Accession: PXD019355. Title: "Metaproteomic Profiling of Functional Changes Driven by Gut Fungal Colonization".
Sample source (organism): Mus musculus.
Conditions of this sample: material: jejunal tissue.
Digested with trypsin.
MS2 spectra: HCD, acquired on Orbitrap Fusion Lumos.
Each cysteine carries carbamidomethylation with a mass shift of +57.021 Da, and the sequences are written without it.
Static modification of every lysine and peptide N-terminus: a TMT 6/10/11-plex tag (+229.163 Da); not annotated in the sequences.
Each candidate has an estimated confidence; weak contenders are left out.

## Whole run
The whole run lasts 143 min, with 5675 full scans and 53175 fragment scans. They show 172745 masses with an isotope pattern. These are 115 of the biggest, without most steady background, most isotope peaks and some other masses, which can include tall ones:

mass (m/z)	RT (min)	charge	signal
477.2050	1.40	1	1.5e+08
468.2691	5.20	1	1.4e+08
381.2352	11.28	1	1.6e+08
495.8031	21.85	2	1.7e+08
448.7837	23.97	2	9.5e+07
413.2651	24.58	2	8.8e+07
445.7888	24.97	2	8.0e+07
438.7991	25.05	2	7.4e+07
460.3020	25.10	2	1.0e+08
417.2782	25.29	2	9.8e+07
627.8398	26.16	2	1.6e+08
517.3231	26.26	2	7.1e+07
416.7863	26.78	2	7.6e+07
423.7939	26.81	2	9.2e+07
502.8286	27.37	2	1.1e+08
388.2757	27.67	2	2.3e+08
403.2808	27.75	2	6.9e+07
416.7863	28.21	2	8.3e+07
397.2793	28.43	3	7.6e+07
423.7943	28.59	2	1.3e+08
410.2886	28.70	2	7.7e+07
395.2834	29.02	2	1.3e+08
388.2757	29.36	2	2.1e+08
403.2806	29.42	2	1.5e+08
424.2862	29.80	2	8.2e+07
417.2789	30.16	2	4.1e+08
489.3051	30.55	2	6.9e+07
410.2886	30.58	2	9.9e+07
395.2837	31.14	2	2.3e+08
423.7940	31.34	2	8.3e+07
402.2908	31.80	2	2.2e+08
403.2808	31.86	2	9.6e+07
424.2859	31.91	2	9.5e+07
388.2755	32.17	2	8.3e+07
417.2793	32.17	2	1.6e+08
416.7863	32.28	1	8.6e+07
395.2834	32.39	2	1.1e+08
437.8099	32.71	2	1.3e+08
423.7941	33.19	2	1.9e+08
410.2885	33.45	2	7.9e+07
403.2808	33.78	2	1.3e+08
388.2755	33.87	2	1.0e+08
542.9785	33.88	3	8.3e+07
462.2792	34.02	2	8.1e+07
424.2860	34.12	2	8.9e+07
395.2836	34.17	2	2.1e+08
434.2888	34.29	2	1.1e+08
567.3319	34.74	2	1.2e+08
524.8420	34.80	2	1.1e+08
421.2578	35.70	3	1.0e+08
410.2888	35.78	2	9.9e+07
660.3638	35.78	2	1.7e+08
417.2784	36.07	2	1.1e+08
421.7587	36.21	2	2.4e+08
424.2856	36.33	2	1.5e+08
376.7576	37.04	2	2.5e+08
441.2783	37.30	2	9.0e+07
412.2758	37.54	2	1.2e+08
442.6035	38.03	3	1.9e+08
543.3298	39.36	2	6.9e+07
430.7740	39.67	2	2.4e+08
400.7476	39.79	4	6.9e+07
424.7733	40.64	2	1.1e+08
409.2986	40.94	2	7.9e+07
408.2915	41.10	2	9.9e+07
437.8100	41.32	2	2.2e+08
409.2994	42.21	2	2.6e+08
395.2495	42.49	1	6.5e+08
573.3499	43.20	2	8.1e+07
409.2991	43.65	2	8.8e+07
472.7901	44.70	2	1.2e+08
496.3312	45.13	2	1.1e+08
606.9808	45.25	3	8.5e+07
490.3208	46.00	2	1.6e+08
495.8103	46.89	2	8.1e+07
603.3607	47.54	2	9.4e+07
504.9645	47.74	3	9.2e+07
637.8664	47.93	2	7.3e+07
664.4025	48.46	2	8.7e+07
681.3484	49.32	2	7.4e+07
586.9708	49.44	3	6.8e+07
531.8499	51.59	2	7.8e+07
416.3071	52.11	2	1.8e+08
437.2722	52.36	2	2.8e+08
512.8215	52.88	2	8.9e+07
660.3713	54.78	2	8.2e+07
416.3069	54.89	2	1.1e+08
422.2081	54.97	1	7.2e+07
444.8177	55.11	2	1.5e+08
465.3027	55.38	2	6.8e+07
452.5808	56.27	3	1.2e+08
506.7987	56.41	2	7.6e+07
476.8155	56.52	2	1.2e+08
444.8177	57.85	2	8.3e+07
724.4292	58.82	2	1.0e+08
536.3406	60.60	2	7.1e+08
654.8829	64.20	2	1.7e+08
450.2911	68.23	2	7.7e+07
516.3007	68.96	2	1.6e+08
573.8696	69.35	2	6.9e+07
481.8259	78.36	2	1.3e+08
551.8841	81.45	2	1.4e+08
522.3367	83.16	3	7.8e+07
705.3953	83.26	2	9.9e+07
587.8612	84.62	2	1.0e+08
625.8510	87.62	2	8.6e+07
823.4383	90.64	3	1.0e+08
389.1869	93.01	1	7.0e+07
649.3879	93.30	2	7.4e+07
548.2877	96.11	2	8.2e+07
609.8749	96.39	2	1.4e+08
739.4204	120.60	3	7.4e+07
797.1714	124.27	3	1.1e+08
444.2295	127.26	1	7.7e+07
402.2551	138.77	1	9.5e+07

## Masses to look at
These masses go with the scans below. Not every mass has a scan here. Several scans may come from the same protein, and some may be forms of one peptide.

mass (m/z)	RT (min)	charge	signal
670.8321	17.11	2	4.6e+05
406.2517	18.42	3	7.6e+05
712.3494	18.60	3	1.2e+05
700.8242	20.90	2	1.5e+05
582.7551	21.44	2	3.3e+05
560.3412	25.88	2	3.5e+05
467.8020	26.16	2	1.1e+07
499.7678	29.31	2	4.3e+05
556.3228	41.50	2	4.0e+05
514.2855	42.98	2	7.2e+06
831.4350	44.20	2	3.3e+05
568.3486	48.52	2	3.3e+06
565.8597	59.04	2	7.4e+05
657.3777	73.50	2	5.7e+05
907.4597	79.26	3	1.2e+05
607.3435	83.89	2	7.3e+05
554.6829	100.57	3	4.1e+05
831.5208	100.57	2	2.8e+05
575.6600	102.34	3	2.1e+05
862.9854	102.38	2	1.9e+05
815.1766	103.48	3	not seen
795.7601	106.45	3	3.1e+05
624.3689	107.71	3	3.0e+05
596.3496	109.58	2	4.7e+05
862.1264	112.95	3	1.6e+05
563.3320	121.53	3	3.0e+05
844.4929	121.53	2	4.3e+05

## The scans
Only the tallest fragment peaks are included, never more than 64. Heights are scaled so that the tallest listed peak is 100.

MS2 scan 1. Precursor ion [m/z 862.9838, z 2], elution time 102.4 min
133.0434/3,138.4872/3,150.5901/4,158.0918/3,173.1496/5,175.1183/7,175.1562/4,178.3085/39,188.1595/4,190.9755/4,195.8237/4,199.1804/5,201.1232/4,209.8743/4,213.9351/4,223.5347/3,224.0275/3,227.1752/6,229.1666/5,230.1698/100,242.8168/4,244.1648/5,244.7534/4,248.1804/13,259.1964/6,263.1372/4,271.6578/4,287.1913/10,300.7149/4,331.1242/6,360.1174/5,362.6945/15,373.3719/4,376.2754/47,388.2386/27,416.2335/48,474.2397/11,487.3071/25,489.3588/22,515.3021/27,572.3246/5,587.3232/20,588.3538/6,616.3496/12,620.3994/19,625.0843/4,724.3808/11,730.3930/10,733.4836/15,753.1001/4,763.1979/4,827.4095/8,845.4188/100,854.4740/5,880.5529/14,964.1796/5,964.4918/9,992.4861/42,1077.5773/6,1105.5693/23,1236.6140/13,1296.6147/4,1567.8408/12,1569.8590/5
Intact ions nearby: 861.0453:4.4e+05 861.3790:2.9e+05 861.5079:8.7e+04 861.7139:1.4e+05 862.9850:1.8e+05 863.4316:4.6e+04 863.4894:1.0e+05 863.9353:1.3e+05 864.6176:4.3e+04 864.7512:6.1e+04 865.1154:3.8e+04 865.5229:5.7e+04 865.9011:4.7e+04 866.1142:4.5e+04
Fragment ions:
| m/z | ion |
|---|---|
| 201.1232 | internal-VT |
| 230.1698 | tag ion |
| 259.1964 | a(1) |
| 287.1913 | b(1) |
| 331.1242 | internal-TND |
| 376.2754 | y(1) |
| 388.2386 | a(2) |
| 416.2335 | b(2) |
| 487.3071 | a(3) |
| 489.3588 | y(2) |
| 515.3021 | b(3) |
| 588.3538 | a(4) |
| 616.3496 | b(4) |
| 620.3994 | y(3) |
| 730.3930 | b(5) |
| 733.4836 | y(4) |
| 827.4095 | b(6)-18 |
| 845.4188 | b(6) |
| 854.4740 | p-17(2+) |
| 880.5529 | y(5) |
| 964.4918 | a(7) |
| 992.4861 | b(7) |
| 1077.5773 | a(8) |
| 1105.5693 | b(8) |
| 1236.6140 | b(9) |
Rank 1: GEVTNDFIMLK (0.99)
From: Large ribosomal subunit protein uL3 (Rpl3, P27659)

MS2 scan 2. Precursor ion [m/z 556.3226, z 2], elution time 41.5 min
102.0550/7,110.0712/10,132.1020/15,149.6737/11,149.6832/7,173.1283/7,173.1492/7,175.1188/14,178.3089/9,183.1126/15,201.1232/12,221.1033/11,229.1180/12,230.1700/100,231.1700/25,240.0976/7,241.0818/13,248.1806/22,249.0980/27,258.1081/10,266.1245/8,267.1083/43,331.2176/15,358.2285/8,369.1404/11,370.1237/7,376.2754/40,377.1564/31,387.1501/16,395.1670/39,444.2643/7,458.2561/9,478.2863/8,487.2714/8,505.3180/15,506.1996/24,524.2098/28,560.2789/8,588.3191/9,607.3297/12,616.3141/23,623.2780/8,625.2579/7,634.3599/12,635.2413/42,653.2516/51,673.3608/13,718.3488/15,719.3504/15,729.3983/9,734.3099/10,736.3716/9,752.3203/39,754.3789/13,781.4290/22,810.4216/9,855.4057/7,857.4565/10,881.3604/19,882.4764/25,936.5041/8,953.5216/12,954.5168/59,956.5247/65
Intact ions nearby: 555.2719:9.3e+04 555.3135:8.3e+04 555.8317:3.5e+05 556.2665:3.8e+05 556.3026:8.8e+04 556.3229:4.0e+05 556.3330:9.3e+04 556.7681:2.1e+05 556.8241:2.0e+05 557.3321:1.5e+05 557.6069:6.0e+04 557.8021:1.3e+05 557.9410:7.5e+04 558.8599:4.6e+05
Fragment ions: none made
Rank 1: no peptide assigned

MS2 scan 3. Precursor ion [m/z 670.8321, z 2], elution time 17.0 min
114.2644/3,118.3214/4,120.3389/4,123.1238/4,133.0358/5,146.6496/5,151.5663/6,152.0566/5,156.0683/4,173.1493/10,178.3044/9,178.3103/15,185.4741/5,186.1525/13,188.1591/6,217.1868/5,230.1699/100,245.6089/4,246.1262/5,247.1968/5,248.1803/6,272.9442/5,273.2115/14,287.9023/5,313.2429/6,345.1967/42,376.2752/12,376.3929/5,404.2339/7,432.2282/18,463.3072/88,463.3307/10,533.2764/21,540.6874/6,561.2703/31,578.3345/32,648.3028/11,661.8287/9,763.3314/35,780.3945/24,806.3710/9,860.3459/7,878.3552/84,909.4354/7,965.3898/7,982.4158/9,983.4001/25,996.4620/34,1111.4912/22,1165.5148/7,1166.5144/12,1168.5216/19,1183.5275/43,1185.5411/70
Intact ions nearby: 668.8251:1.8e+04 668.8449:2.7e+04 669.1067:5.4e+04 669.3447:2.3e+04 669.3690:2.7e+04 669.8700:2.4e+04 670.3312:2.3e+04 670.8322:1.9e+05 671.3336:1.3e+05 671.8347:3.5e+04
Fragment ions:
| m/z | ion |
|---|---|
| 230.1699 | tag ion |
| 345.1967 | b(1) |
| 376.2752 | y(1) |
| 404.2339 | a(2) |
| 432.2282 | b(2) |
| 463.3072 | y(2) |
| 533.2764 | a(3) |
| 561.2703 | b(3) |
| 578.3345 | y(3) |
| 648.3028 | b(4) |
| 661.8287 | p-18(2+) |
| 763.3314 | b(5) |
| 780.3945 | y(5) |
| 860.3459 | b(6)-18 |
| 878.3552 | b(6) |
| 909.4354 | y(6) |
| 965.3898 | b(7) |
| 996.4620 | y(7) |
Rank 1: DSESDDSK (0.99)
From: Chromobox protein homolog 3 (Cbx3, P23198)

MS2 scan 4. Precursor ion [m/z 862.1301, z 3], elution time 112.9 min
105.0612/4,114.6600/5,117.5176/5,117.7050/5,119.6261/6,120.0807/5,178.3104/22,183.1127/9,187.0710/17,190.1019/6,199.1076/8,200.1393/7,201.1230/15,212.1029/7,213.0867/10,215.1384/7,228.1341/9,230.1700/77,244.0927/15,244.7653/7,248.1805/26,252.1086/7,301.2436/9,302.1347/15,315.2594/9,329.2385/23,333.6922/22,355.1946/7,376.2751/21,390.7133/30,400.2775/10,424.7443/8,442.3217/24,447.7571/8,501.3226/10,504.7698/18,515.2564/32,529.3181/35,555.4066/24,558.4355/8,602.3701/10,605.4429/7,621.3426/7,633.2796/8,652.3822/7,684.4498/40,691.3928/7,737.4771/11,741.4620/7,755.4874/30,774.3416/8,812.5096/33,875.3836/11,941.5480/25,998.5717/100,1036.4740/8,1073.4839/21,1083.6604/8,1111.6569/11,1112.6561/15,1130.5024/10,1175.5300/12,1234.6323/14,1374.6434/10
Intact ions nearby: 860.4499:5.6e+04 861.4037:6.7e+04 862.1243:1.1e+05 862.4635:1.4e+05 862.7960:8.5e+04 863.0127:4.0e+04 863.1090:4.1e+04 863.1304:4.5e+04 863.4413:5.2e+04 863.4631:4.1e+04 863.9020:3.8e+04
Fragment ions:
| m/z | ion |
|---|---|
| 183.1127 | internal-VT-18 |
| 187.0710 | y(2)-18 |
| 199.1076 | internal-TP |
| 201.1230 | internal-VT |
| 213.0867 | internal-PD |
| 230.1700 | tag ion |
| 244.0927 | internal-GEG |
| 301.2436 | a(1) |
| 302.1347 | y(3) |
| 329.2385 | b(1) |
| 442.3217 | b(2) |
| 515.2564 | y(5) |
| 555.4066 | b(3) |
| 684.4498 | b(4) |
| 737.4771 | b(5)-18 |
| 755.4874 | b(5) |
| 774.3416 | y(8) |
| 812.5096 | b(6) |
| 875.3836 | y(9) |
| 941.5480 | b(7) |
| 998.5717 | b(8) |
| 1073.4839 | y(11) |
| 1083.6604 | a(9) |
| 1111.6569 | b(9) |
| 1112.6561 | b(9) isotope |
| 1374.6434 | y(14) |
Rank 1: VLLEAGEGLVTVTPTTGSDGRPDA (0.99)
From: Dipeptidyl peptidase 3 (Dpp3, Q99KK7)

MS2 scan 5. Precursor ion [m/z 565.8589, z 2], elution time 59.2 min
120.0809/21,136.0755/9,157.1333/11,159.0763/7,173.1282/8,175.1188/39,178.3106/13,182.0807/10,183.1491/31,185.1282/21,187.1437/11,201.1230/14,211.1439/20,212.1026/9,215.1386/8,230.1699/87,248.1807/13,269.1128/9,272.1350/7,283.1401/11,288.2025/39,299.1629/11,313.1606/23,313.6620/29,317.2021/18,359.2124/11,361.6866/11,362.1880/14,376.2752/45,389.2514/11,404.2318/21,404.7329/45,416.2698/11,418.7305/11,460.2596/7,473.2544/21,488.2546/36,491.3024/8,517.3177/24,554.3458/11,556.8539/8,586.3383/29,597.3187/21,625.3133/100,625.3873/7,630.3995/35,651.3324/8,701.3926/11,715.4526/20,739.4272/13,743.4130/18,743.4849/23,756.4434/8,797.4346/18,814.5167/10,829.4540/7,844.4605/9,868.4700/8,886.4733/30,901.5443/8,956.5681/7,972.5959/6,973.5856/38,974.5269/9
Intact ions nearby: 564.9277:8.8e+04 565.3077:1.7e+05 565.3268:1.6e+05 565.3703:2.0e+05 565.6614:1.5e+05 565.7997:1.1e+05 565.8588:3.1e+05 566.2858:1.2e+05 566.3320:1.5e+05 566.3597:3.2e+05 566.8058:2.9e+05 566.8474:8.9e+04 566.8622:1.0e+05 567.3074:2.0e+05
Fragment ions:
| m/z | ion |
|---|---|
| 175.1188 | y(1) |
| 230.1699 | tag ion |
| 272.1350 | y(2)-17 |
| 317.2021 | b(1) |
| 404.2318 | b(2) |
| 517.3177 | b(3) |
| 556.8539 | p-18(2+) |
| 630.3995 | b(4) |
| 743.4849 | b(5) |
| 814.5167 | y(7) |
Rank 1: SSIIIVNR (0.98)
From: 2-hydroxyacyl-CoA lyase 2 (Ilvbl, Q8BU33)

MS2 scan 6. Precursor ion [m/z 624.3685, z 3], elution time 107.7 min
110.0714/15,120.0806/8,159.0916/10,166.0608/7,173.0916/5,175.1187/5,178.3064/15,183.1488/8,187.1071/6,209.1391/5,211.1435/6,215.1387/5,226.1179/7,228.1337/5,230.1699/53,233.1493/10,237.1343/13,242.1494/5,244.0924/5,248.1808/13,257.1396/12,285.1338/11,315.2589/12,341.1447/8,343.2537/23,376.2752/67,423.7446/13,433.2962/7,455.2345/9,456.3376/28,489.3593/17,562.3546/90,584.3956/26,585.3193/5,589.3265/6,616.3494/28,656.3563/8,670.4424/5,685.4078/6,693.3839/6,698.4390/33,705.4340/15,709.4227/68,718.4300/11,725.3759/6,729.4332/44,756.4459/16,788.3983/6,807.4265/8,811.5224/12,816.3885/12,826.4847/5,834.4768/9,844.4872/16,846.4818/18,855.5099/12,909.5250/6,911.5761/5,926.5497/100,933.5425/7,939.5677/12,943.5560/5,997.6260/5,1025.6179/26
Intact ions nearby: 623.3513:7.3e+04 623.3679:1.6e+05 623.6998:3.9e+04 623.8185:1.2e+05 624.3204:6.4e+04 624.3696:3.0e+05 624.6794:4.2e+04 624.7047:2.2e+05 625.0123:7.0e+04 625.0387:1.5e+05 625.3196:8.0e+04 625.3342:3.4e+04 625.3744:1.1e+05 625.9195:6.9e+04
Fragment ions:
| m/z | ion |
|---|---|
| 110.0714 | imm H |
| 120.0806 | imm F |
| 159.0916 | imm W |
| 209.1391 | internal-VH-28 |
| 228.1337 | internal-NL |
| 230.1699 | tag ion |
| 237.1343 | internal-VH |
| 242.1494 | internal-IQ |
| 257.1396 | internal-HF-28 |
| 285.1338 | internal-HF |
| 315.2589 | a(1) |
| 343.2537 | b(1) |
| 376.2752 | y(1) |
| 423.7446 | y(4)(2+) |
| 456.3376 | b(2) |
| 562.3546 | y(2) |
| 584.3956 | b(3) |
| 670.4424 | a(4) |
| 698.4390 | b(4) |
| 709.4227 | y(3) |
| 811.5224 | b(5) |
| 846.4818 | y(4) |
| 909.5250 | b(6)-17 |
| 926.5497 | b(6) |
| 997.6260 | a(7) |
| 1025.6179 | b(7) |
Rank 1: IIQNLDVHFWK (0.99)
From: Hormone-sensitive lipase (Lipe, P54310)
Likely interfering peptide: SLGEIPIVESEIK (3+, m/z 624.71): y(2) 489.3593, b(4) 616.3494, y(4) 705.4340, b(5) 729.4332, b(6) 826.4847, y(5) 834.4768, y(6) 933.5425, b(7) 939.5677

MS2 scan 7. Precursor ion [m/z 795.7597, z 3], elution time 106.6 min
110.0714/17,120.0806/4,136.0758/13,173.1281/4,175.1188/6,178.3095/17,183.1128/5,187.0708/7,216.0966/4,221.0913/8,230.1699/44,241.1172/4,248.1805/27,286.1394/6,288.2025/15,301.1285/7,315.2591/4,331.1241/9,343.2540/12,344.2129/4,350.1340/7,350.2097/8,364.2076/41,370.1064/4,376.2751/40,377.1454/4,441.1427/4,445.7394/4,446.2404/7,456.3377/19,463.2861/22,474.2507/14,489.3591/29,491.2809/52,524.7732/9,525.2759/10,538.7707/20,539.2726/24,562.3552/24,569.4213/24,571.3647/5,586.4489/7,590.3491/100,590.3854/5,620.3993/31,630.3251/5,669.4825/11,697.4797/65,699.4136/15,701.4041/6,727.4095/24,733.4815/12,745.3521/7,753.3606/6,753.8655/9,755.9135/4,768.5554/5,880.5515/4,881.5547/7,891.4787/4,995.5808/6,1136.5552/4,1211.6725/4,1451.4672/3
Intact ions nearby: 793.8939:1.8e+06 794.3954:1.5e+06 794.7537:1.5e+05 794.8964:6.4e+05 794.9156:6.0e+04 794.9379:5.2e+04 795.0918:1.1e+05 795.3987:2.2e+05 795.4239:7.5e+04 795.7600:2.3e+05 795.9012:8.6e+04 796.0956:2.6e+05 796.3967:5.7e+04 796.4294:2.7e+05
Compared with scan 1, this peptide measures about 660.30 Da heavier. The peaks in common include that scan's y(1), y(2), y(3), y(4) and y(5).
Fragment ions:
| m/z | ion |
|---|---|
| 110.0714 | imm H |
| 120.0806 | imm F |
| 136.0758 | imm Y |
| 187.0708 | internal-GE |
| 216.0966 | internal-TN |
| 221.0913 | internal-YG |
| 230.1699 | tag ion |
| 286.1394 | internal-GEV |
| 301.1285 | internal-HY |
| 331.1241 | internal-TND |
| 344.2129 | b(2) |
| 350.1340 | internal-YGE |
| 364.2076 | b(5)(2+) |
| 376.2751 | y(1) |
| 377.1454 | internal-NDF |
| 445.7394 | b(6)(2+) |
| 463.2861 | a(3) |
| 474.2507 | b(7)(2+) |
| 489.3591 | y(2) |
| 491.2809 | b(3) |
| 538.7707 | b(8)(2+) |
| 539.2726 | b(8)(2+) isotope |
| 562.3552 | a(4) |
| 590.3491 | b(4) |
| 620.3993 | y(3) |
| 699.4136 | a(5) |
| 727.4095 | b(5) |
| 733.4815 | y(4) |
| 753.3606 | b(12)(2+) |
| 753.8655 | b(12)(2+) isotope |
| 880.5515 | y(5) |
| 995.5808 | y(6) |
Rank 1: GGFVHYGEVTNDFIMLK (0.99)
From: Large ribosomal subunit protein uL3 (Rpl3, P27659)

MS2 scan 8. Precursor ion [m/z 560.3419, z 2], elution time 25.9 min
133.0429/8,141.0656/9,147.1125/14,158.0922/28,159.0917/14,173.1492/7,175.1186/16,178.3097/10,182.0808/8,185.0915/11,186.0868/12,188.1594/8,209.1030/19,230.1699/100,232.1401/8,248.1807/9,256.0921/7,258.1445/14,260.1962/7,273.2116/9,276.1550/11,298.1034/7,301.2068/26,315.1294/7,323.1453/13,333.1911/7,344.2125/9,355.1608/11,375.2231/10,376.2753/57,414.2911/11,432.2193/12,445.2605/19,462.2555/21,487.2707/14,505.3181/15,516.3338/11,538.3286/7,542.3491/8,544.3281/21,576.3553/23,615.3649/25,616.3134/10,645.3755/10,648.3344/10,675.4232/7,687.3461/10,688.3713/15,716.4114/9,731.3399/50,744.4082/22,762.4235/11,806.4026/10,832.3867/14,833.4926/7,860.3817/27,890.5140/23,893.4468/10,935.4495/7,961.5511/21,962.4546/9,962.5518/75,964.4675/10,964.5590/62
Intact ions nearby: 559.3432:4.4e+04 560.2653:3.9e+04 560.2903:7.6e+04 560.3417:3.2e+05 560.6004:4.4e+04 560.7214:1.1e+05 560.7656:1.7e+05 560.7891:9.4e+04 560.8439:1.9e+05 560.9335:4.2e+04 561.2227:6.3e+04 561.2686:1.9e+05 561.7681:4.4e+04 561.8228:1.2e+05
Fragment ions:
| m/z | ion |
|---|---|
| 230.1699 | tag ion |
| 344.2125 | b(2) |
| 376.2753 | y(1) |
| 445.2605 | b(3) |
| 505.3181 | y(2) |
| 516.3338 | a(4) |
| 544.3281 | b(4) |
| 576.3553 | y(3) |
| 615.3649 | b(5) |
| 675.4232 | y(4) |
| 716.4114 | a(6) |
| 744.4082 | b(6) |
| 833.4926 | y(6) |
Rank 1: GGTVAEK (0.99)
From: Large ribosomal subunit protein uL3 (Rpl3, P27659) (or a close relative)

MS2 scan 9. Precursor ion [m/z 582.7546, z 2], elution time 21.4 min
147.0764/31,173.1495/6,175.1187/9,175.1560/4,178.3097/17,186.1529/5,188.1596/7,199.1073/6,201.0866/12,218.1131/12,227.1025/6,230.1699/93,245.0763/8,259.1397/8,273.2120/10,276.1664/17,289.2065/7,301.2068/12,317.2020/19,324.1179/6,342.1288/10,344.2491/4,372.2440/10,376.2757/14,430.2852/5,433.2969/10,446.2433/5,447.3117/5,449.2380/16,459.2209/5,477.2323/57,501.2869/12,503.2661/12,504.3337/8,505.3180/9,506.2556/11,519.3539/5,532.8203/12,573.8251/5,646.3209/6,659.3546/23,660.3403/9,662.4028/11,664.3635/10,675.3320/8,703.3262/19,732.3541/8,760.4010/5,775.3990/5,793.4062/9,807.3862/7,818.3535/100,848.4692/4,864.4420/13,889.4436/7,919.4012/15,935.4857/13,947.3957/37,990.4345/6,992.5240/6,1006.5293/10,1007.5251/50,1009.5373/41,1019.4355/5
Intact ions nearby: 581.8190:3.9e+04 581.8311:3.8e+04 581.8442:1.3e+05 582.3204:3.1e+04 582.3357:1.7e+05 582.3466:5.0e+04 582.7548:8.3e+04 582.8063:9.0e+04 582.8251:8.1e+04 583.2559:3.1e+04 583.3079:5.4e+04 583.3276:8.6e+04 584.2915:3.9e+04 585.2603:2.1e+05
Fragment ions:
| m/z | ion |
|---|---|
| 147.0764 | y(1) |
| 201.0866 | y(2)-17 |
| 218.1131 | y(2) |
| 230.1699 | tag ion |
| 289.2065 | a(1) |
| 317.2020 | b(1) |
| 324.1179 | internal-PED-18 |
| 342.1288 | internal-PED |
| 449.2380 | a(2) |
| 459.2209 | b(2)-18 |
| 477.2323 | b(2) |
| 675.3320 | a(4) |
| 703.3262 | b(4) |
| 818.3535 | b(5) |
| 919.4012 | a(6) |
| 947.3957 | b(6) |
Rank 1: SCPEDEAQ (0.99)
From: Chromobox protein homolog 3 (Cbx3, P23198)

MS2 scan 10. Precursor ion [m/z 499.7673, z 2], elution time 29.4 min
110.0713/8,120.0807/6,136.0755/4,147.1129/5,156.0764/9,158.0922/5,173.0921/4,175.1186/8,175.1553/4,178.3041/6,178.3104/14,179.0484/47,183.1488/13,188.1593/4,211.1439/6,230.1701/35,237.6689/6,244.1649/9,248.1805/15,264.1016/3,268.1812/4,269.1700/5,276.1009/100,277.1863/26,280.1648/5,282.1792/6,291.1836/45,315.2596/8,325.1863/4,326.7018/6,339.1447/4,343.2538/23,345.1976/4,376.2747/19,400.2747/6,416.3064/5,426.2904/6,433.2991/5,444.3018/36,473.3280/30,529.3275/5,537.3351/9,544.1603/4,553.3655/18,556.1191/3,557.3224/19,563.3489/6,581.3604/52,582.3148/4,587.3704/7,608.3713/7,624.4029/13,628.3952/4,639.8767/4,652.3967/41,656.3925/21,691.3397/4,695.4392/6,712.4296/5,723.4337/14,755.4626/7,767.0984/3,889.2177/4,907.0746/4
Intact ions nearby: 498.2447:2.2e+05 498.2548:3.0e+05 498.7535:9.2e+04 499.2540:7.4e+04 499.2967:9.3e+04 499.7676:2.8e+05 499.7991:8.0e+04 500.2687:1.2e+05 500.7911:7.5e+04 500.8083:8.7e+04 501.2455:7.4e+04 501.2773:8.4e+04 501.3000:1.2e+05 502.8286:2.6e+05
Fragment ions:
| m/z | ion |
|---|---|
| 110.0713 | imm H |
| 179.0484 | y(1) |
| 230.1701 | tag ion |
| 276.1009 | y(2) |
| 315.2596 | a(1) |
| 326.7018 | b(4)(2+) |
| 343.2538 | b(1) |
| 416.3064 | a(2) |
| 426.2904 | b(2)-18 |
| 444.3018 | b(2) |
| 553.3655 | a(3) |
| 563.3489 | b(3)-18 |
| 581.3604 | b(3) |
| 624.4029 | a(4) |
| 652.3967 | b(4) |
| 695.4392 | a(5) |
| 723.4337 | b(5) |
Rank 1: LTHAAPC (0.98)
From: Glutaredoxin-3 (Glrx3, Q9CQM9)

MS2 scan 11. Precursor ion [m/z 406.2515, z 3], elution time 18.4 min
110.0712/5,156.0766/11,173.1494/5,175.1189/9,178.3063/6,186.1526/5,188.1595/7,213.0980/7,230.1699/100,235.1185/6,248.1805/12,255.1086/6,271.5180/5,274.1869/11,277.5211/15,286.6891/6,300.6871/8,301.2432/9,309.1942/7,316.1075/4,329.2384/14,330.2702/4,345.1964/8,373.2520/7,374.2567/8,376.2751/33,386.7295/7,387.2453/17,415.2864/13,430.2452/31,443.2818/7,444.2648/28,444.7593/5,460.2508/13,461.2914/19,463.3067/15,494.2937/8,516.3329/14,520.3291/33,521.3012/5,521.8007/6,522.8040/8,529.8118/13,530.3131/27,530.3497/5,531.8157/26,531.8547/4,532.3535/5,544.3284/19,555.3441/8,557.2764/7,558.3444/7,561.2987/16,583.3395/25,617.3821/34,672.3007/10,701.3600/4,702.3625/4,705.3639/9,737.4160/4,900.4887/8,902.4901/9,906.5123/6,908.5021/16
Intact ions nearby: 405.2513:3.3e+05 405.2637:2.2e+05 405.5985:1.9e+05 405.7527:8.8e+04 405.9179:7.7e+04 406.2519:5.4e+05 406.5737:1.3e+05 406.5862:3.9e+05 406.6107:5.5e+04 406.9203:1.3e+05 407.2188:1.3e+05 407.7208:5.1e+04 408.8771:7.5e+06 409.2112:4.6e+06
Fragment ions:
| m/z | ion |
|---|---|
| 230.1699 | tag ion |
| 300.6871 | b(3)(2+) |
| 301.2432 | a(1) |
| 309.1942 | y(4)(2+) |
| 329.2384 | b(1) |
| 376.2751 | y(1) |
| 387.2453 | y(5)(2+) |
| 444.2648 | b(2) |
| 444.7593 | y(6)(2+) |
| 463.3067 | y(2) |
| 520.3291 | y(3) |
| 583.3395 | b(3)-17 |
| 617.3821 | y(4) |
| 737.4160 | b(5)-17 |
Rank 1: VDRPGSK (0.99)
From: Large ribosomal subunit protein uL3 (Rpl3, P27659)

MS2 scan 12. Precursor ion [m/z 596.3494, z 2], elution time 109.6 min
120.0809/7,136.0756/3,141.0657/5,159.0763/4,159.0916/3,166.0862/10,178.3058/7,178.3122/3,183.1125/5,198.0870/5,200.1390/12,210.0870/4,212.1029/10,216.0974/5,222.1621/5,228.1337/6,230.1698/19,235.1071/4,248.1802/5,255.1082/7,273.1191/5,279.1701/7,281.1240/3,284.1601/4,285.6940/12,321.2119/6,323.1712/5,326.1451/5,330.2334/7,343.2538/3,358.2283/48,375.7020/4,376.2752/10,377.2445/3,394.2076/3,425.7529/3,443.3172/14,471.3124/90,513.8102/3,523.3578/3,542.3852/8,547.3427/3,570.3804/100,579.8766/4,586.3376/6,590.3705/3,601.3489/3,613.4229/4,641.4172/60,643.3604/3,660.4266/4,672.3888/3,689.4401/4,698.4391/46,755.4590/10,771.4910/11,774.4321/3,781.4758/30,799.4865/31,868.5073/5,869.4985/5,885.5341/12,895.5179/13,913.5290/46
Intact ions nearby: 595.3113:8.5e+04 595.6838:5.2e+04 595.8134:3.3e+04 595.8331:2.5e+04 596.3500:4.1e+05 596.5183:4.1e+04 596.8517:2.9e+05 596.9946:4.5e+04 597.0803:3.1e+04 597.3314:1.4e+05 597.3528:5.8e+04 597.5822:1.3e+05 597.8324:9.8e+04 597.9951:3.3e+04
Fragment ions:
| m/z | ion |
|---|---|
| 120.0809 | imm F |
| 141.0657 | internal-GT-18 |
| 159.0763 | internal-GT |
| 166.0862 | y(1) |
| 198.0870 | internal-TN-18 |
| 200.1390 | internal-NL-28 |
| 216.0974 | internal-TN |
| 228.1337 | internal-NL |
| 230.1698 | tag ion |
| 255.1082 | internal-GTN-18 |
| 273.1191 | internal-GTN |
| 279.1701 | y(2) |
| 330.2334 | a(1) |
| 358.2283 | b(1) |
| 443.3172 | a(2) |
| 471.3124 | b(2) |
| 542.3852 | a(3) |
| 570.3804 | b(3) |
| 613.4229 | a(4) |
| 641.4172 | b(4) |
| 698.4391 | b(5) |
| 771.4910 | a(6) |
| 781.4758 | b(6)-18 |
| 799.4865 | b(6) |
| 885.5341 | a(7) |
| 895.5179 | b(7)-18 |
| 913.5290 | b(7) |
Rank 1: QIVAGTNLF (0.99)
From: Cystatin-B (Cstb, Q62426)

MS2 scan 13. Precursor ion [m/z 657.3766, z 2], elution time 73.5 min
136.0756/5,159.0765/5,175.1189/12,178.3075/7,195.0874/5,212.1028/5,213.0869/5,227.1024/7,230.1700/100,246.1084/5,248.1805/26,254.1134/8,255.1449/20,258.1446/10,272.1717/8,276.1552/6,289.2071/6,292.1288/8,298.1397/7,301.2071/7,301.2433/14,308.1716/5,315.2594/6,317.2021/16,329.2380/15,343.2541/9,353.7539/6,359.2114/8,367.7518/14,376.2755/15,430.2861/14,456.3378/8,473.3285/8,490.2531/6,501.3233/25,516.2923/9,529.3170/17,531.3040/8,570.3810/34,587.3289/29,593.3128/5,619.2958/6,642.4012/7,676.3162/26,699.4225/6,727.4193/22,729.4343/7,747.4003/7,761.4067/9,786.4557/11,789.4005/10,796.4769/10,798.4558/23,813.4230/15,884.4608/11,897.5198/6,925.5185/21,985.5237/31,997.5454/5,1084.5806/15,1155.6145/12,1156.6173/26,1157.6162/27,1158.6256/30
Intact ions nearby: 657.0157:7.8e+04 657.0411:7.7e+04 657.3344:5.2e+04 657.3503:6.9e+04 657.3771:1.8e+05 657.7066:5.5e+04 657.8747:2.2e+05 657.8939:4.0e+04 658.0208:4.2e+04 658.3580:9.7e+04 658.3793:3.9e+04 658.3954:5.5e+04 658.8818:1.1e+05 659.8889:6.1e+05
Fragment ions:
| m/z | ion |
|---|---|
| 175.1189 | y(1) |
| 230.1700 | tag ion |
| 255.1449 | y(2)-17 |
| 272.1717 | y(2) |
| 289.2071 | a(1) |
| 298.1397 | internal-APE |
| 317.2021 | b(1) |
| 430.2861 | b(2) |
| 473.3285 | a(3) |
| 501.3233 | b(3) |
| 516.2923 | y(4) |
| 587.3289 | y(5) |
| 699.4225 | a(5) |
| 727.4193 | b(5) |
| 798.4558 | b(6) |
| 813.4230 | y(7) |
| 884.4608 | y(8) |
| 997.5454 | y(9) |
Rank 1: SLAPEAPFPR (0.99)
From: Hormone-sensitive lipase (Lipe, P54310)

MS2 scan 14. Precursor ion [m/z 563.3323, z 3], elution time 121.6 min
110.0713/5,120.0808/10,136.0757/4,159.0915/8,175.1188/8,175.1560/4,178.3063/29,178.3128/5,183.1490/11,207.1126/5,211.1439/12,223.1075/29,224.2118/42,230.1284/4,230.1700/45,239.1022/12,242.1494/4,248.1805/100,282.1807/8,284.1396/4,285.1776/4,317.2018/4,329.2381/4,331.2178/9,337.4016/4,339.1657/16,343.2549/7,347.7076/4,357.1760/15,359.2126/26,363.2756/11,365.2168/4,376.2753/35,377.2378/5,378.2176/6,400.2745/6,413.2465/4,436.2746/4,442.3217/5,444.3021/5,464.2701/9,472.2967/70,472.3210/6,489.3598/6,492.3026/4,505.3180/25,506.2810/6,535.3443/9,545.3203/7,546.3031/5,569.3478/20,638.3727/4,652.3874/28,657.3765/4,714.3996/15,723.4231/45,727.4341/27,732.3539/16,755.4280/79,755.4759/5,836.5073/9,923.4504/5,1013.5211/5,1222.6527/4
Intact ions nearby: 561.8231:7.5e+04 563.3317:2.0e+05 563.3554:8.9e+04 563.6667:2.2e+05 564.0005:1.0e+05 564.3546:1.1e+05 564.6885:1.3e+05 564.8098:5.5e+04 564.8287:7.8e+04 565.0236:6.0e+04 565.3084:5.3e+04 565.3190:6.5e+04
Fragment ions:
| m/z | ion |
|---|---|
| 120.0808 | imm F |
| 159.0915 | imm W |
| 230.1700 | tag ion |
| 282.1807 | internal-PLA |
| 331.2178 | a(1) |
| 359.2126 | b(1) |
| 376.2753 | y(1) |
| 444.3021 | a(2) |
| 472.2967 | b(2) |
| 505.3180 | y(2) |
| 569.3478 | b(3) |
| 652.3874 | y(3) |
| 723.4231 | y(4) |
| 727.4341 | a(4) |
| 755.4280 | b(4) |
| 836.5073 | y(5) |
Rank 1: ELPWPLAFEK (0.99)
From: Dipeptidyl peptidase 3 (Dpp3, Q99KK7)

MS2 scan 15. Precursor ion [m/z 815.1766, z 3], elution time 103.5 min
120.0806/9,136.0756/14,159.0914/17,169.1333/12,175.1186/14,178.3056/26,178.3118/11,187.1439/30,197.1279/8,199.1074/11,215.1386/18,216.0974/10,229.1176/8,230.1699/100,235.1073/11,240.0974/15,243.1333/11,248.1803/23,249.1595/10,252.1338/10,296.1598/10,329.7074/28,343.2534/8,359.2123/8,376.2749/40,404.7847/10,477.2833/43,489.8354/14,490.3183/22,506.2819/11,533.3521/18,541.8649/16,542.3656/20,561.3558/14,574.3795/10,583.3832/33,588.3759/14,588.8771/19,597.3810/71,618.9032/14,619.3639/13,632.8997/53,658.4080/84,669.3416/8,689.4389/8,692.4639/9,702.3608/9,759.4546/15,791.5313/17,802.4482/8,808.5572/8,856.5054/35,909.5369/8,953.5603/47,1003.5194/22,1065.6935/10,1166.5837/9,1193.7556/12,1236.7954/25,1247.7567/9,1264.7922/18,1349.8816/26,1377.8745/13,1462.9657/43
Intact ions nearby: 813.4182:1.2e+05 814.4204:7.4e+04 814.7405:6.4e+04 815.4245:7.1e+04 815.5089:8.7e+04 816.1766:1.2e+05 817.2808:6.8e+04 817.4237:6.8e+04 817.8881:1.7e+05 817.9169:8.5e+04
Fragment ions:
| m/z | ion |
|---|---|
| 199.1074 | internal-PT |
| 216.0974 | internal-SQ |
| 230.1699 | tag ion |
| 296.1598 | internal-PPT |
| 329.7074 | y(4)(2+) |
| 376.2749 | y(1) |
| 404.7847 | b(5)(2+) |
| 477.2833 | y(7)(2+) |
| 489.8354 | b(7)(2+) |
| 490.3183 | y(2) |
| 533.3521 | b(8)(2+) |
| 561.3558 | y(3) |
| 588.3759 | b(9)-18(2+) |
| 588.8771 | b(9)-18(2+) isotope |
| 597.3810 | b(9)(2+) |
| 632.8997 | b(10)(2+) |
| 658.4080 | y(4) |
| 689.4389 | b(11)(2+) |
| 692.4639 | b(4)-17 |
| 759.4546 | y(5) |
| 791.5313 | b(5)-17 |
| 808.5572 | b(5) |
| 856.5054 | y(6) |
| 953.5603 | y(7) |
| 1065.6935 | b(8) |
| 1193.7556 | b(9) |
| 1236.7954 | a(10) |
| 1247.7567 | b(10)-17 |
| 1264.7922 | b(10) |
| 1349.8816 | a(11) |
| 1377.8745 | b(11) |
Rank 1: RPLLVLGSQALLPPTPANK (0.99)
From: 2-hydroxyacyl-CoA lyase 2 (Ilvbl, Q8BU33)

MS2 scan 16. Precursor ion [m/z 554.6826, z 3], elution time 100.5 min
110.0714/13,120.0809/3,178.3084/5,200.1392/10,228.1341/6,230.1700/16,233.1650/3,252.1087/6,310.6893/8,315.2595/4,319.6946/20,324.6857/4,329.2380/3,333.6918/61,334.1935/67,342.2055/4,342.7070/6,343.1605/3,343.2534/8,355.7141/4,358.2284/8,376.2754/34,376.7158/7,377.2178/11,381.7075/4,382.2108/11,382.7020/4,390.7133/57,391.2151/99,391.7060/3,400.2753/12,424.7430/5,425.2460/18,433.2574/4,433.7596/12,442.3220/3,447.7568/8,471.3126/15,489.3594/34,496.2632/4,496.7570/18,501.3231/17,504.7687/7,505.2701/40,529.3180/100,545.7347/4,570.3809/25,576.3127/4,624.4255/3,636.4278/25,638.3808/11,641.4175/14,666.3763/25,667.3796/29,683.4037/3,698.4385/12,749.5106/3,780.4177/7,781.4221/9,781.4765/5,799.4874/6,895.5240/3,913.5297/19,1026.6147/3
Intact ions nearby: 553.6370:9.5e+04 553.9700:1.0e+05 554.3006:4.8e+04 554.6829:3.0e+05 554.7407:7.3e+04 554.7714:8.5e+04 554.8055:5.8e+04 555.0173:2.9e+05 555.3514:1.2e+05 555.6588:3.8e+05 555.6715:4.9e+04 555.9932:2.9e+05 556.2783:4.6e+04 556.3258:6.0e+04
Relative to scan 12, this peptide measures about 470.34 Da heavier. The peaks in common include that scan's b(1), b(2), b(3), b(4), b(5), b(6) and b(7). Moved by the same mass: scan 12's y(1) to 636.4278 (y(3) here), y(2) to 749.5106 (y(4) here).
Fragment ions:
| m/z | ion |
|---|---|
| 120.0809 | imm F |
| 228.1341 | internal-VAG |
| 230.1700 | tag ion |
| 358.2284 | b(1) |
| 376.2754 | y(1) |
| 471.3126 | b(2) |
| 489.3594 | y(2) |
| 570.3809 | b(3) |
| 636.4278 | y(3) |
| 641.4175 | b(4) |
| 698.4385 | b(5) |
| 749.5106 | y(4) |
| 781.4765 | b(6)-18 |
| 799.4874 | b(6) |
| 895.5240 | b(7)-18 |
| 913.5297 | b(7) |
| 1026.6147 | b(8) |
Rank 1: QIVAGTNLFIK (0.99)
From: Cystatin-B (Cstb, Q62426)

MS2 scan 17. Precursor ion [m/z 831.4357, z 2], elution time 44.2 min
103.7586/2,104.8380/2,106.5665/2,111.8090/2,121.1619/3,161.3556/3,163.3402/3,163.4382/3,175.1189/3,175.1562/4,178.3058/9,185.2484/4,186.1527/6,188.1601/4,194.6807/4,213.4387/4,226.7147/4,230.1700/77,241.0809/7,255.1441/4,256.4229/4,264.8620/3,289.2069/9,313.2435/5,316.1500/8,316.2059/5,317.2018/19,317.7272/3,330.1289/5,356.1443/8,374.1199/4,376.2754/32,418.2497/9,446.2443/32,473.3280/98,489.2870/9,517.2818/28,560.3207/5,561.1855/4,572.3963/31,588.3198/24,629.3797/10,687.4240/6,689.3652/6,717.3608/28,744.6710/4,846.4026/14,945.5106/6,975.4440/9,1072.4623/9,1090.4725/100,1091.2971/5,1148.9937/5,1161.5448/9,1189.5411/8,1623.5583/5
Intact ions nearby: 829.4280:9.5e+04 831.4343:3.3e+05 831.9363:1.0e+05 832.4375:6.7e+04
Fragment ions:
| m/z | ion |
|---|---|
| 230.1700 | tag ion |
| 289.2069 | a(1) |
| 317.2018 | b(1) |
| 330.1289 | internal-AEE |
| 374.1199 | internal-EED |
| 376.2754 | y(1) |
| 418.2497 | a(2) |
| 446.2443 | b(2) |
| 473.3280 | y(2) |
| 489.2870 | a(3) |
| 517.2818 | b(3) |
| 560.3207 | a(4) |
| 572.3963 | y(3) |
| 588.3198 | b(4) |
| 687.4240 | y(4) |
| 689.3652 | a(5) |
| 717.3608 | b(5) |
| 846.4026 | b(6) |
| 945.5106 | y(6) |
| 975.4440 | b(7) |
| 1072.4623 | b(8)-18 |
| 1090.4725 | b(8) |
| 1161.5448 | a(9) |
| 1189.5411 | b(9) |
Rank 1: SEAAEEEDVPK (0.99)
From: Large ribosomal subunit protein bL12m (Mrpl12, Q9DB15)

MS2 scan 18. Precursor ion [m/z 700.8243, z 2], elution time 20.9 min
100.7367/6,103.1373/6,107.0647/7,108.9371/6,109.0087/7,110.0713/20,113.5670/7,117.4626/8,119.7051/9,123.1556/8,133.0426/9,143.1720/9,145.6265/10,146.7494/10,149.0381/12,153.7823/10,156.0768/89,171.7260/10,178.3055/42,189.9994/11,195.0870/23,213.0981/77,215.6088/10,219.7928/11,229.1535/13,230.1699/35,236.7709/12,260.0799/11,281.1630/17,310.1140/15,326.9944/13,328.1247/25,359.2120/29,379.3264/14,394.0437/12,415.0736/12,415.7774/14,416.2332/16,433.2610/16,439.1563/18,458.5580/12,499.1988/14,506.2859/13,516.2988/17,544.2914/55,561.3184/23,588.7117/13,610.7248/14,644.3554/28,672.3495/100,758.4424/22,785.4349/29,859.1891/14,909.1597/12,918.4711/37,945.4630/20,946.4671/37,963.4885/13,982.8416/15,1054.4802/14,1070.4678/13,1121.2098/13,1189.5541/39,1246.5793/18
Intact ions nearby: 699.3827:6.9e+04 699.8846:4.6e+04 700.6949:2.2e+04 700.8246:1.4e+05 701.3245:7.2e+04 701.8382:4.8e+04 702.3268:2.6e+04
Fragment ions:
| m/z | ion |
|---|---|
| 110.0713 | imm H |
| 133.0426 | imm C(cam) |
| 156.0768 | y(1) |
| 195.0870 | y(2)-18 |
| 213.0981 | y(2) |
| 230.1699 | tag ion |
| 310.1140 | y(3)-18 |
| 328.1247 | y(3) |
| 359.2120 | b(1) |
| 416.2332 | b(2) |
| 439.1563 | y(4)-17 |
| 516.2988 | a(3) |
| 544.2914 | b(3) |
| 644.3554 | a(4) |
| 672.3495 | b(4) |
| 785.4349 | b(5) |
| 945.4630 | b(6) |
Rank 1: EGQQLCQDGH (0.99)
From: 2-hydroxyacyl-CoA lyase 2 (Ilvbl, Q8BU33)

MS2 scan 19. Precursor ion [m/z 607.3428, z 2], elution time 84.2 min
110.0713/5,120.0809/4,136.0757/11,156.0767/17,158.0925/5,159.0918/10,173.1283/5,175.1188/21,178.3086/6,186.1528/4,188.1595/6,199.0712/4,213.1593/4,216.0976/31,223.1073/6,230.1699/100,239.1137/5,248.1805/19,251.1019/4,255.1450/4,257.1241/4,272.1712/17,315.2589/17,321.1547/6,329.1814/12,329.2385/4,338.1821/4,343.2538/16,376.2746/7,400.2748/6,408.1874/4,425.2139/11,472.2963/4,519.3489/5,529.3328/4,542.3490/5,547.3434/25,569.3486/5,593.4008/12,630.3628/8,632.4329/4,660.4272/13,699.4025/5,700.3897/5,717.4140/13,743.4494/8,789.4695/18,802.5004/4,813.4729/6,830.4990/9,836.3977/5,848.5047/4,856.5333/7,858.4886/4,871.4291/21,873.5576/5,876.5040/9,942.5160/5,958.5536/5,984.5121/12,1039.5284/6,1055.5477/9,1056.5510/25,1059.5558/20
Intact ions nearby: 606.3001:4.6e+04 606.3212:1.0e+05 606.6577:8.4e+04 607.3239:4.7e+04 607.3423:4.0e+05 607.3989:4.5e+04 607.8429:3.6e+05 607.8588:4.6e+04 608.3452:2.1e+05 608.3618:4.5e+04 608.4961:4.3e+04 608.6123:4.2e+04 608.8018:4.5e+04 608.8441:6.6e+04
Fragment ions:
| m/z | ion |
|---|---|
| 120.0809 | imm F |
| 136.0757 | imm Y |
| 158.0925 | y(1)-17 |
| 175.1188 | y(1) |
| 230.1699 | tag ion |
| 315.2589 | a(1) |
| 321.1547 | y(2)-17 |
| 338.1821 | y(2) |
| 343.2538 | b(1) |
| 400.2748 | b(2) |
| 408.1874 | y(3)-17 |
| 425.2139 | y(3) |
| 519.3489 | a(3) |
| 529.3328 | b(3)-18 |
| 547.3434 | b(3) |
| 632.4329 | a(4) |
| 660.4272 | b(4) |
| 789.4695 | b(5) |
| 848.5047 | a(6) |
| 858.4886 | b(6)-18 |
| 871.4291 | y(7) |
| 876.5040 | b(6) |
Rank 1: IGFIESYR (0.99)
From: Dipeptidyl peptidase 3 (Dpp3, Q99KK7)

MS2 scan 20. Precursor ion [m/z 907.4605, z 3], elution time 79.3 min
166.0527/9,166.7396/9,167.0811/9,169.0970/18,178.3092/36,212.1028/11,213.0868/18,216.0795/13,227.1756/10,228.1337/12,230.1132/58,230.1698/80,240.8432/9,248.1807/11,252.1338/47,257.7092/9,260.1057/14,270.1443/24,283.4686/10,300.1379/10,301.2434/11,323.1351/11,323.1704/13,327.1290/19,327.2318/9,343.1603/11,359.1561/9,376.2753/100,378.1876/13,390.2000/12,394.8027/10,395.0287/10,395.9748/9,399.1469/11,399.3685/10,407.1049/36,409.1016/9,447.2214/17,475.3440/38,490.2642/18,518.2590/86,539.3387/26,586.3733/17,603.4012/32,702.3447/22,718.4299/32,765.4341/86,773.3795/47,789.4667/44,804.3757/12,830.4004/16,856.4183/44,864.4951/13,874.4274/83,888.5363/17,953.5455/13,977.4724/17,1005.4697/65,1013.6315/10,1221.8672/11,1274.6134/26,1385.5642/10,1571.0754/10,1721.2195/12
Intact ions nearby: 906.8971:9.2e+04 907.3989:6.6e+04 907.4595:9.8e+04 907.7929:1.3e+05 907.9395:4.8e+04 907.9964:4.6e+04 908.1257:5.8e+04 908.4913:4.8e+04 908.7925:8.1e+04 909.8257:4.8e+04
Fragment ions:
| m/z | ion |
|---|---|
| 169.0970 | internal-AP |
| 212.1028 | internal-TQ-18 |
| 228.1337 | internal-QV |
| 230.1132 | internal-TQ |
| 230.1698 | tag ion |
| 252.1338 | internal-PAT-18 |
| 270.1443 | internal-PAT |
| 300.1379 | internal-MPA |
| 343.1603 | internal-DQV |
| 359.1561 | internal-ETQ |
| 376.2753 | y(1) |
| 390.2000 | b(1) |
| 447.2214 | b(2) |
| 475.3440 | y(2) |
| 490.2642 | a(3) |
| 518.2590 | b(3) |
| 586.3733 | y(3)-17 |
| 603.4012 | y(3) |
| 702.3447 | b(5) |
| 718.4299 | y(4) |
| 773.3795 | b(6) |
| 789.4667 | y(5) |
| 856.4183 | b(7)-18 |
| 874.4274 | b(7) |
| 888.5363 | y(6) |
| 977.4724 | a(8) |
| 1005.4697 | b(8) |
| 1274.6134 | b(11) |
Rank 1: CGAPSATMPATAETQEVADQVK (0.99)
From: Cystatin-B (Cstb, Q62426)

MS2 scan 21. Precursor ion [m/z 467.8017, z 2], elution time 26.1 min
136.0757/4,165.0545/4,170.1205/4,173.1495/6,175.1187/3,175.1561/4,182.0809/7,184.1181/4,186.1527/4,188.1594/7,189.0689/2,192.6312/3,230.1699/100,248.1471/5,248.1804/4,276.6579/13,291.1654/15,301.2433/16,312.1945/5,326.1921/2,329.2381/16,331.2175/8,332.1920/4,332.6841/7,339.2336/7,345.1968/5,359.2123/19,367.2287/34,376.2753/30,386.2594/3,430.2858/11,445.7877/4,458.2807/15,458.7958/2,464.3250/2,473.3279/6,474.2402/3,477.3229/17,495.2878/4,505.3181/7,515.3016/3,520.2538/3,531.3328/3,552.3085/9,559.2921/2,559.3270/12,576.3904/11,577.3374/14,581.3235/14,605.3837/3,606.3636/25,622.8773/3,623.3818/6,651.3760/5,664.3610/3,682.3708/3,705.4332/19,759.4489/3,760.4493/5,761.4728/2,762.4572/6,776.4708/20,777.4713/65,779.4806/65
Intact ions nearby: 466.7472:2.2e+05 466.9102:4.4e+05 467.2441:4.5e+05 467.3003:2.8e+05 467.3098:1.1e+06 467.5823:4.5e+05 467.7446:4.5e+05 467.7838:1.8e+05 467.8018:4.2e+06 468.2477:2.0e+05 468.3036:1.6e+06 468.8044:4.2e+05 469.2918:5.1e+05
Fragment ions: none made
Rank 1: unassigned

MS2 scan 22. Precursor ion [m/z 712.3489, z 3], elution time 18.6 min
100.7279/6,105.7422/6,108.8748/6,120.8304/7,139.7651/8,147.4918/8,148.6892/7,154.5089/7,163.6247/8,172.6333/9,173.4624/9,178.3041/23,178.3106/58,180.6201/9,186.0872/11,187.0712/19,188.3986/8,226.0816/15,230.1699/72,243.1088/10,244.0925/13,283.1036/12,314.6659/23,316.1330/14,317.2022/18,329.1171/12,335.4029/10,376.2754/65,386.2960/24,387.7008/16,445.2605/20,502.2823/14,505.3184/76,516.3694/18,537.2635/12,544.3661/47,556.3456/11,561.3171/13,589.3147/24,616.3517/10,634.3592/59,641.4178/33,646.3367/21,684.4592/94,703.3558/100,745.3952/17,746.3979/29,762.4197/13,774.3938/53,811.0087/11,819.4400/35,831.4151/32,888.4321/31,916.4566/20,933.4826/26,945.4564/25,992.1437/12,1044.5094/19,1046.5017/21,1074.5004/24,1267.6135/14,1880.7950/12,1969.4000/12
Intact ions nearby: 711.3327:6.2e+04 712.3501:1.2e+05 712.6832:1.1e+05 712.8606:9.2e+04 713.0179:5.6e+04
Fragment ions:
| m/z | ion |
|---|---|
| 186.0872 | internal-GQ |
| 187.0712 | internal-GE |
| 226.0816 | internal-GGE-18 |
| 230.1699 | tag ion |
| 243.1088 | internal-QN |
| 244.0925 | internal-GGE |
| 317.2022 | b(1) |
| 376.2754 | y(1) |
| 445.2605 | b(3) |
| 502.2823 | b(4) |
| 505.3184 | y(2) |
| 561.3171 | a(5) |
| 589.3147 | b(5) |
| 616.3517 | y(3)-18 |
| 634.3592 | y(3) |
| 646.3367 | b(6) |
| 703.3558 | b(7) |
| 745.3952 | y(4)-17 |
| 746.3979 | a(8) |
| 762.4197 | y(4) |
| 774.3938 | b(8) |
| 819.4400 | y(5) |
| 831.4151 | b(9) |
| 888.4321 | b(10) |
| 916.4566 | y(6)-17 |
| 933.4826 | y(6) |
| 945.4564 | b(11) |
| 1044.5094 | y(7)-17 |
| 1046.5017 | a(12) |
| 1074.5004 | b(12) |
Rank 1: SAGGSGGAGGGEQNGQEEK (0.99)
From: Mothers against decapentaplegic homolog 2 (Smad2, Q62432)

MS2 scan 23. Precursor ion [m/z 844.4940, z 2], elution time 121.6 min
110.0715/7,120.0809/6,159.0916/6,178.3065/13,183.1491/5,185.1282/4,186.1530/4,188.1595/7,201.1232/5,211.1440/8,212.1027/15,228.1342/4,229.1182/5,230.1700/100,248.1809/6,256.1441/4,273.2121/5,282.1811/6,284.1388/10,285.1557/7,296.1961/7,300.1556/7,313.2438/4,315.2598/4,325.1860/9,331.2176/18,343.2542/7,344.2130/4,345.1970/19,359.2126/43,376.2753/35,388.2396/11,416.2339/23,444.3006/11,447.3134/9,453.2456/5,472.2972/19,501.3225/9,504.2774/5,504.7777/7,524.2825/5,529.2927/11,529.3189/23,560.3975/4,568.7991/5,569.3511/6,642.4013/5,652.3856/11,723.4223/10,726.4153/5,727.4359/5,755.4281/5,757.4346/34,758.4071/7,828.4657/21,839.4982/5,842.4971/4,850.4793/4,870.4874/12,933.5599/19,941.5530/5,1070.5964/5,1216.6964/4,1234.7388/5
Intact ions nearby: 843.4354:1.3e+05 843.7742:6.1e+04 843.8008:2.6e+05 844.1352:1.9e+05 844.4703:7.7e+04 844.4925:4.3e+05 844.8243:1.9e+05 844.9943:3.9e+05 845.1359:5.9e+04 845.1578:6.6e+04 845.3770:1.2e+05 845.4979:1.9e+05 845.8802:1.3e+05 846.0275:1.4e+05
The same neutral mass as scan 14, at another charge and at about the same time. Shared peaks include scan 14's b(1), b(2), b(3), b(4), y(1), y(3) and y(4).
Fragment ions:
| m/z | ion |
|---|---|
| 120.0809 | imm F |
| 159.0916 | imm W |
| 230.1700 | tag ion |
| 282.1811 | internal-PLA |
| 331.2176 | a(1) |
| 359.2126 | b(1) |
| 376.2753 | y(1) |
| 444.3006 | a(2) |
| 472.2972 | b(2) |
| 569.3511 | b(3) |
| 652.3856 | y(3) |
| 723.4223 | y(4) |
| 727.4359 | a(4) |
| 755.4281 | b(4) |
| 933.5599 | y(6) |
| 1216.6964 | y(8) |
Rank 1: ELPWPLAFEK (0.99)
From: Dipeptidyl peptidase 3 (Dpp3, Q99KK7)

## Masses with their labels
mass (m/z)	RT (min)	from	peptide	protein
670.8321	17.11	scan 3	DSESDDSK	Cbx3
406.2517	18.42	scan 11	VDRPGSK	Rpl3
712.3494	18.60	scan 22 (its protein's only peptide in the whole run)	SAGGSGGAGGGEQNGQEEK	Smad2 (rests on one peptide)
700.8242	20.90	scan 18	EGQQLCQDGH	Ilvbl
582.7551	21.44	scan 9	SCPEDEAQ	Cbx3
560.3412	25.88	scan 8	GGTVAEK	Rpl3 (or a close relative)
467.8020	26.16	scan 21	unassigned	-
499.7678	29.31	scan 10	LTHAAPC	Glrx3
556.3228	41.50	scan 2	unassigned	-
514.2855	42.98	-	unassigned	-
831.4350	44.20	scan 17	SEAAEEEDVPK	Mrpl12
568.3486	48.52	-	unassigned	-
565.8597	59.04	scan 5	SSIIIVNR	Ilvbl
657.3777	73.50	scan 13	SLAPEAPFPR	Lipe
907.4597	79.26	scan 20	CGAPSATMPATAETQEVADQVK	Cstb
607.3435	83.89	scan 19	IGFIESYR	Dpp3
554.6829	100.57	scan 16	QIVAGTNLFIK	Cstb
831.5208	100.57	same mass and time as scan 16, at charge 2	QIVAGTNLFIK	Cstb
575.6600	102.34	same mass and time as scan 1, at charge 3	GEVTNDFIMLK	Rpl3
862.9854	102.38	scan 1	GEVTNDFIMLK	Rpl3
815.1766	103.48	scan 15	RPLLVLGSQALLPPTPANK	Ilvbl
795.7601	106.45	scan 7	GGFVHYGEVTNDFIMLK	Rpl3
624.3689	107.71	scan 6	IIQNLDVHFWK	Lipe
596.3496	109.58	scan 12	QIVAGTNLF	Cstb
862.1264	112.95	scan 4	VLLEAGEGLVTVTPTTGSDGRPDA	Dpp3
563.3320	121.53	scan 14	ELPWPLAFEK	Dpp3
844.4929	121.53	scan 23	ELPWPLAFEK	Dpp3

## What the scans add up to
- Scans 1, 7, 8 and 11: 4 peptides of Large ribosomal subunit protein uL3 (Rpl3, P27659). These scans cover residues 60-66, 187-193 and 318-334 of its 403 residues. 1 of the peptides could also come from a close relative.
- Scans 3 and 9: 2 peptides of Chromobox protein homolog 3 (Cbx3, P23198). These scans cover residues 96-103 and 176-183 of its 183 residues.
- Scans 4, 14, 19 and 23: 3 peptides of Dipeptidyl peptidase 3 (Dpp3, Q99KK7). These scans cover residues 312-319, 356-365 and 578-601 of its 738 residues.
- Scans 5, 15 and 18: 3 peptides of 2-hydroxyacyl-CoA lyase 2 (Ilvbl, Q8BU33). These scans cover residues 285-303, 368-375 and 603-612 of its 632 residues.
- Scans 6 and 13: 2 peptides of Hormone-sensitive lipase (Lipe, P54310). These scans cover residues 229-239 and 382-391 of its 759 residues.
- Scans 12, 16 and 20: 3 peptides of Cystatin-B (Cstb, Q62426). These scans cover residues 3-24 and 46-56 of its 98 residues.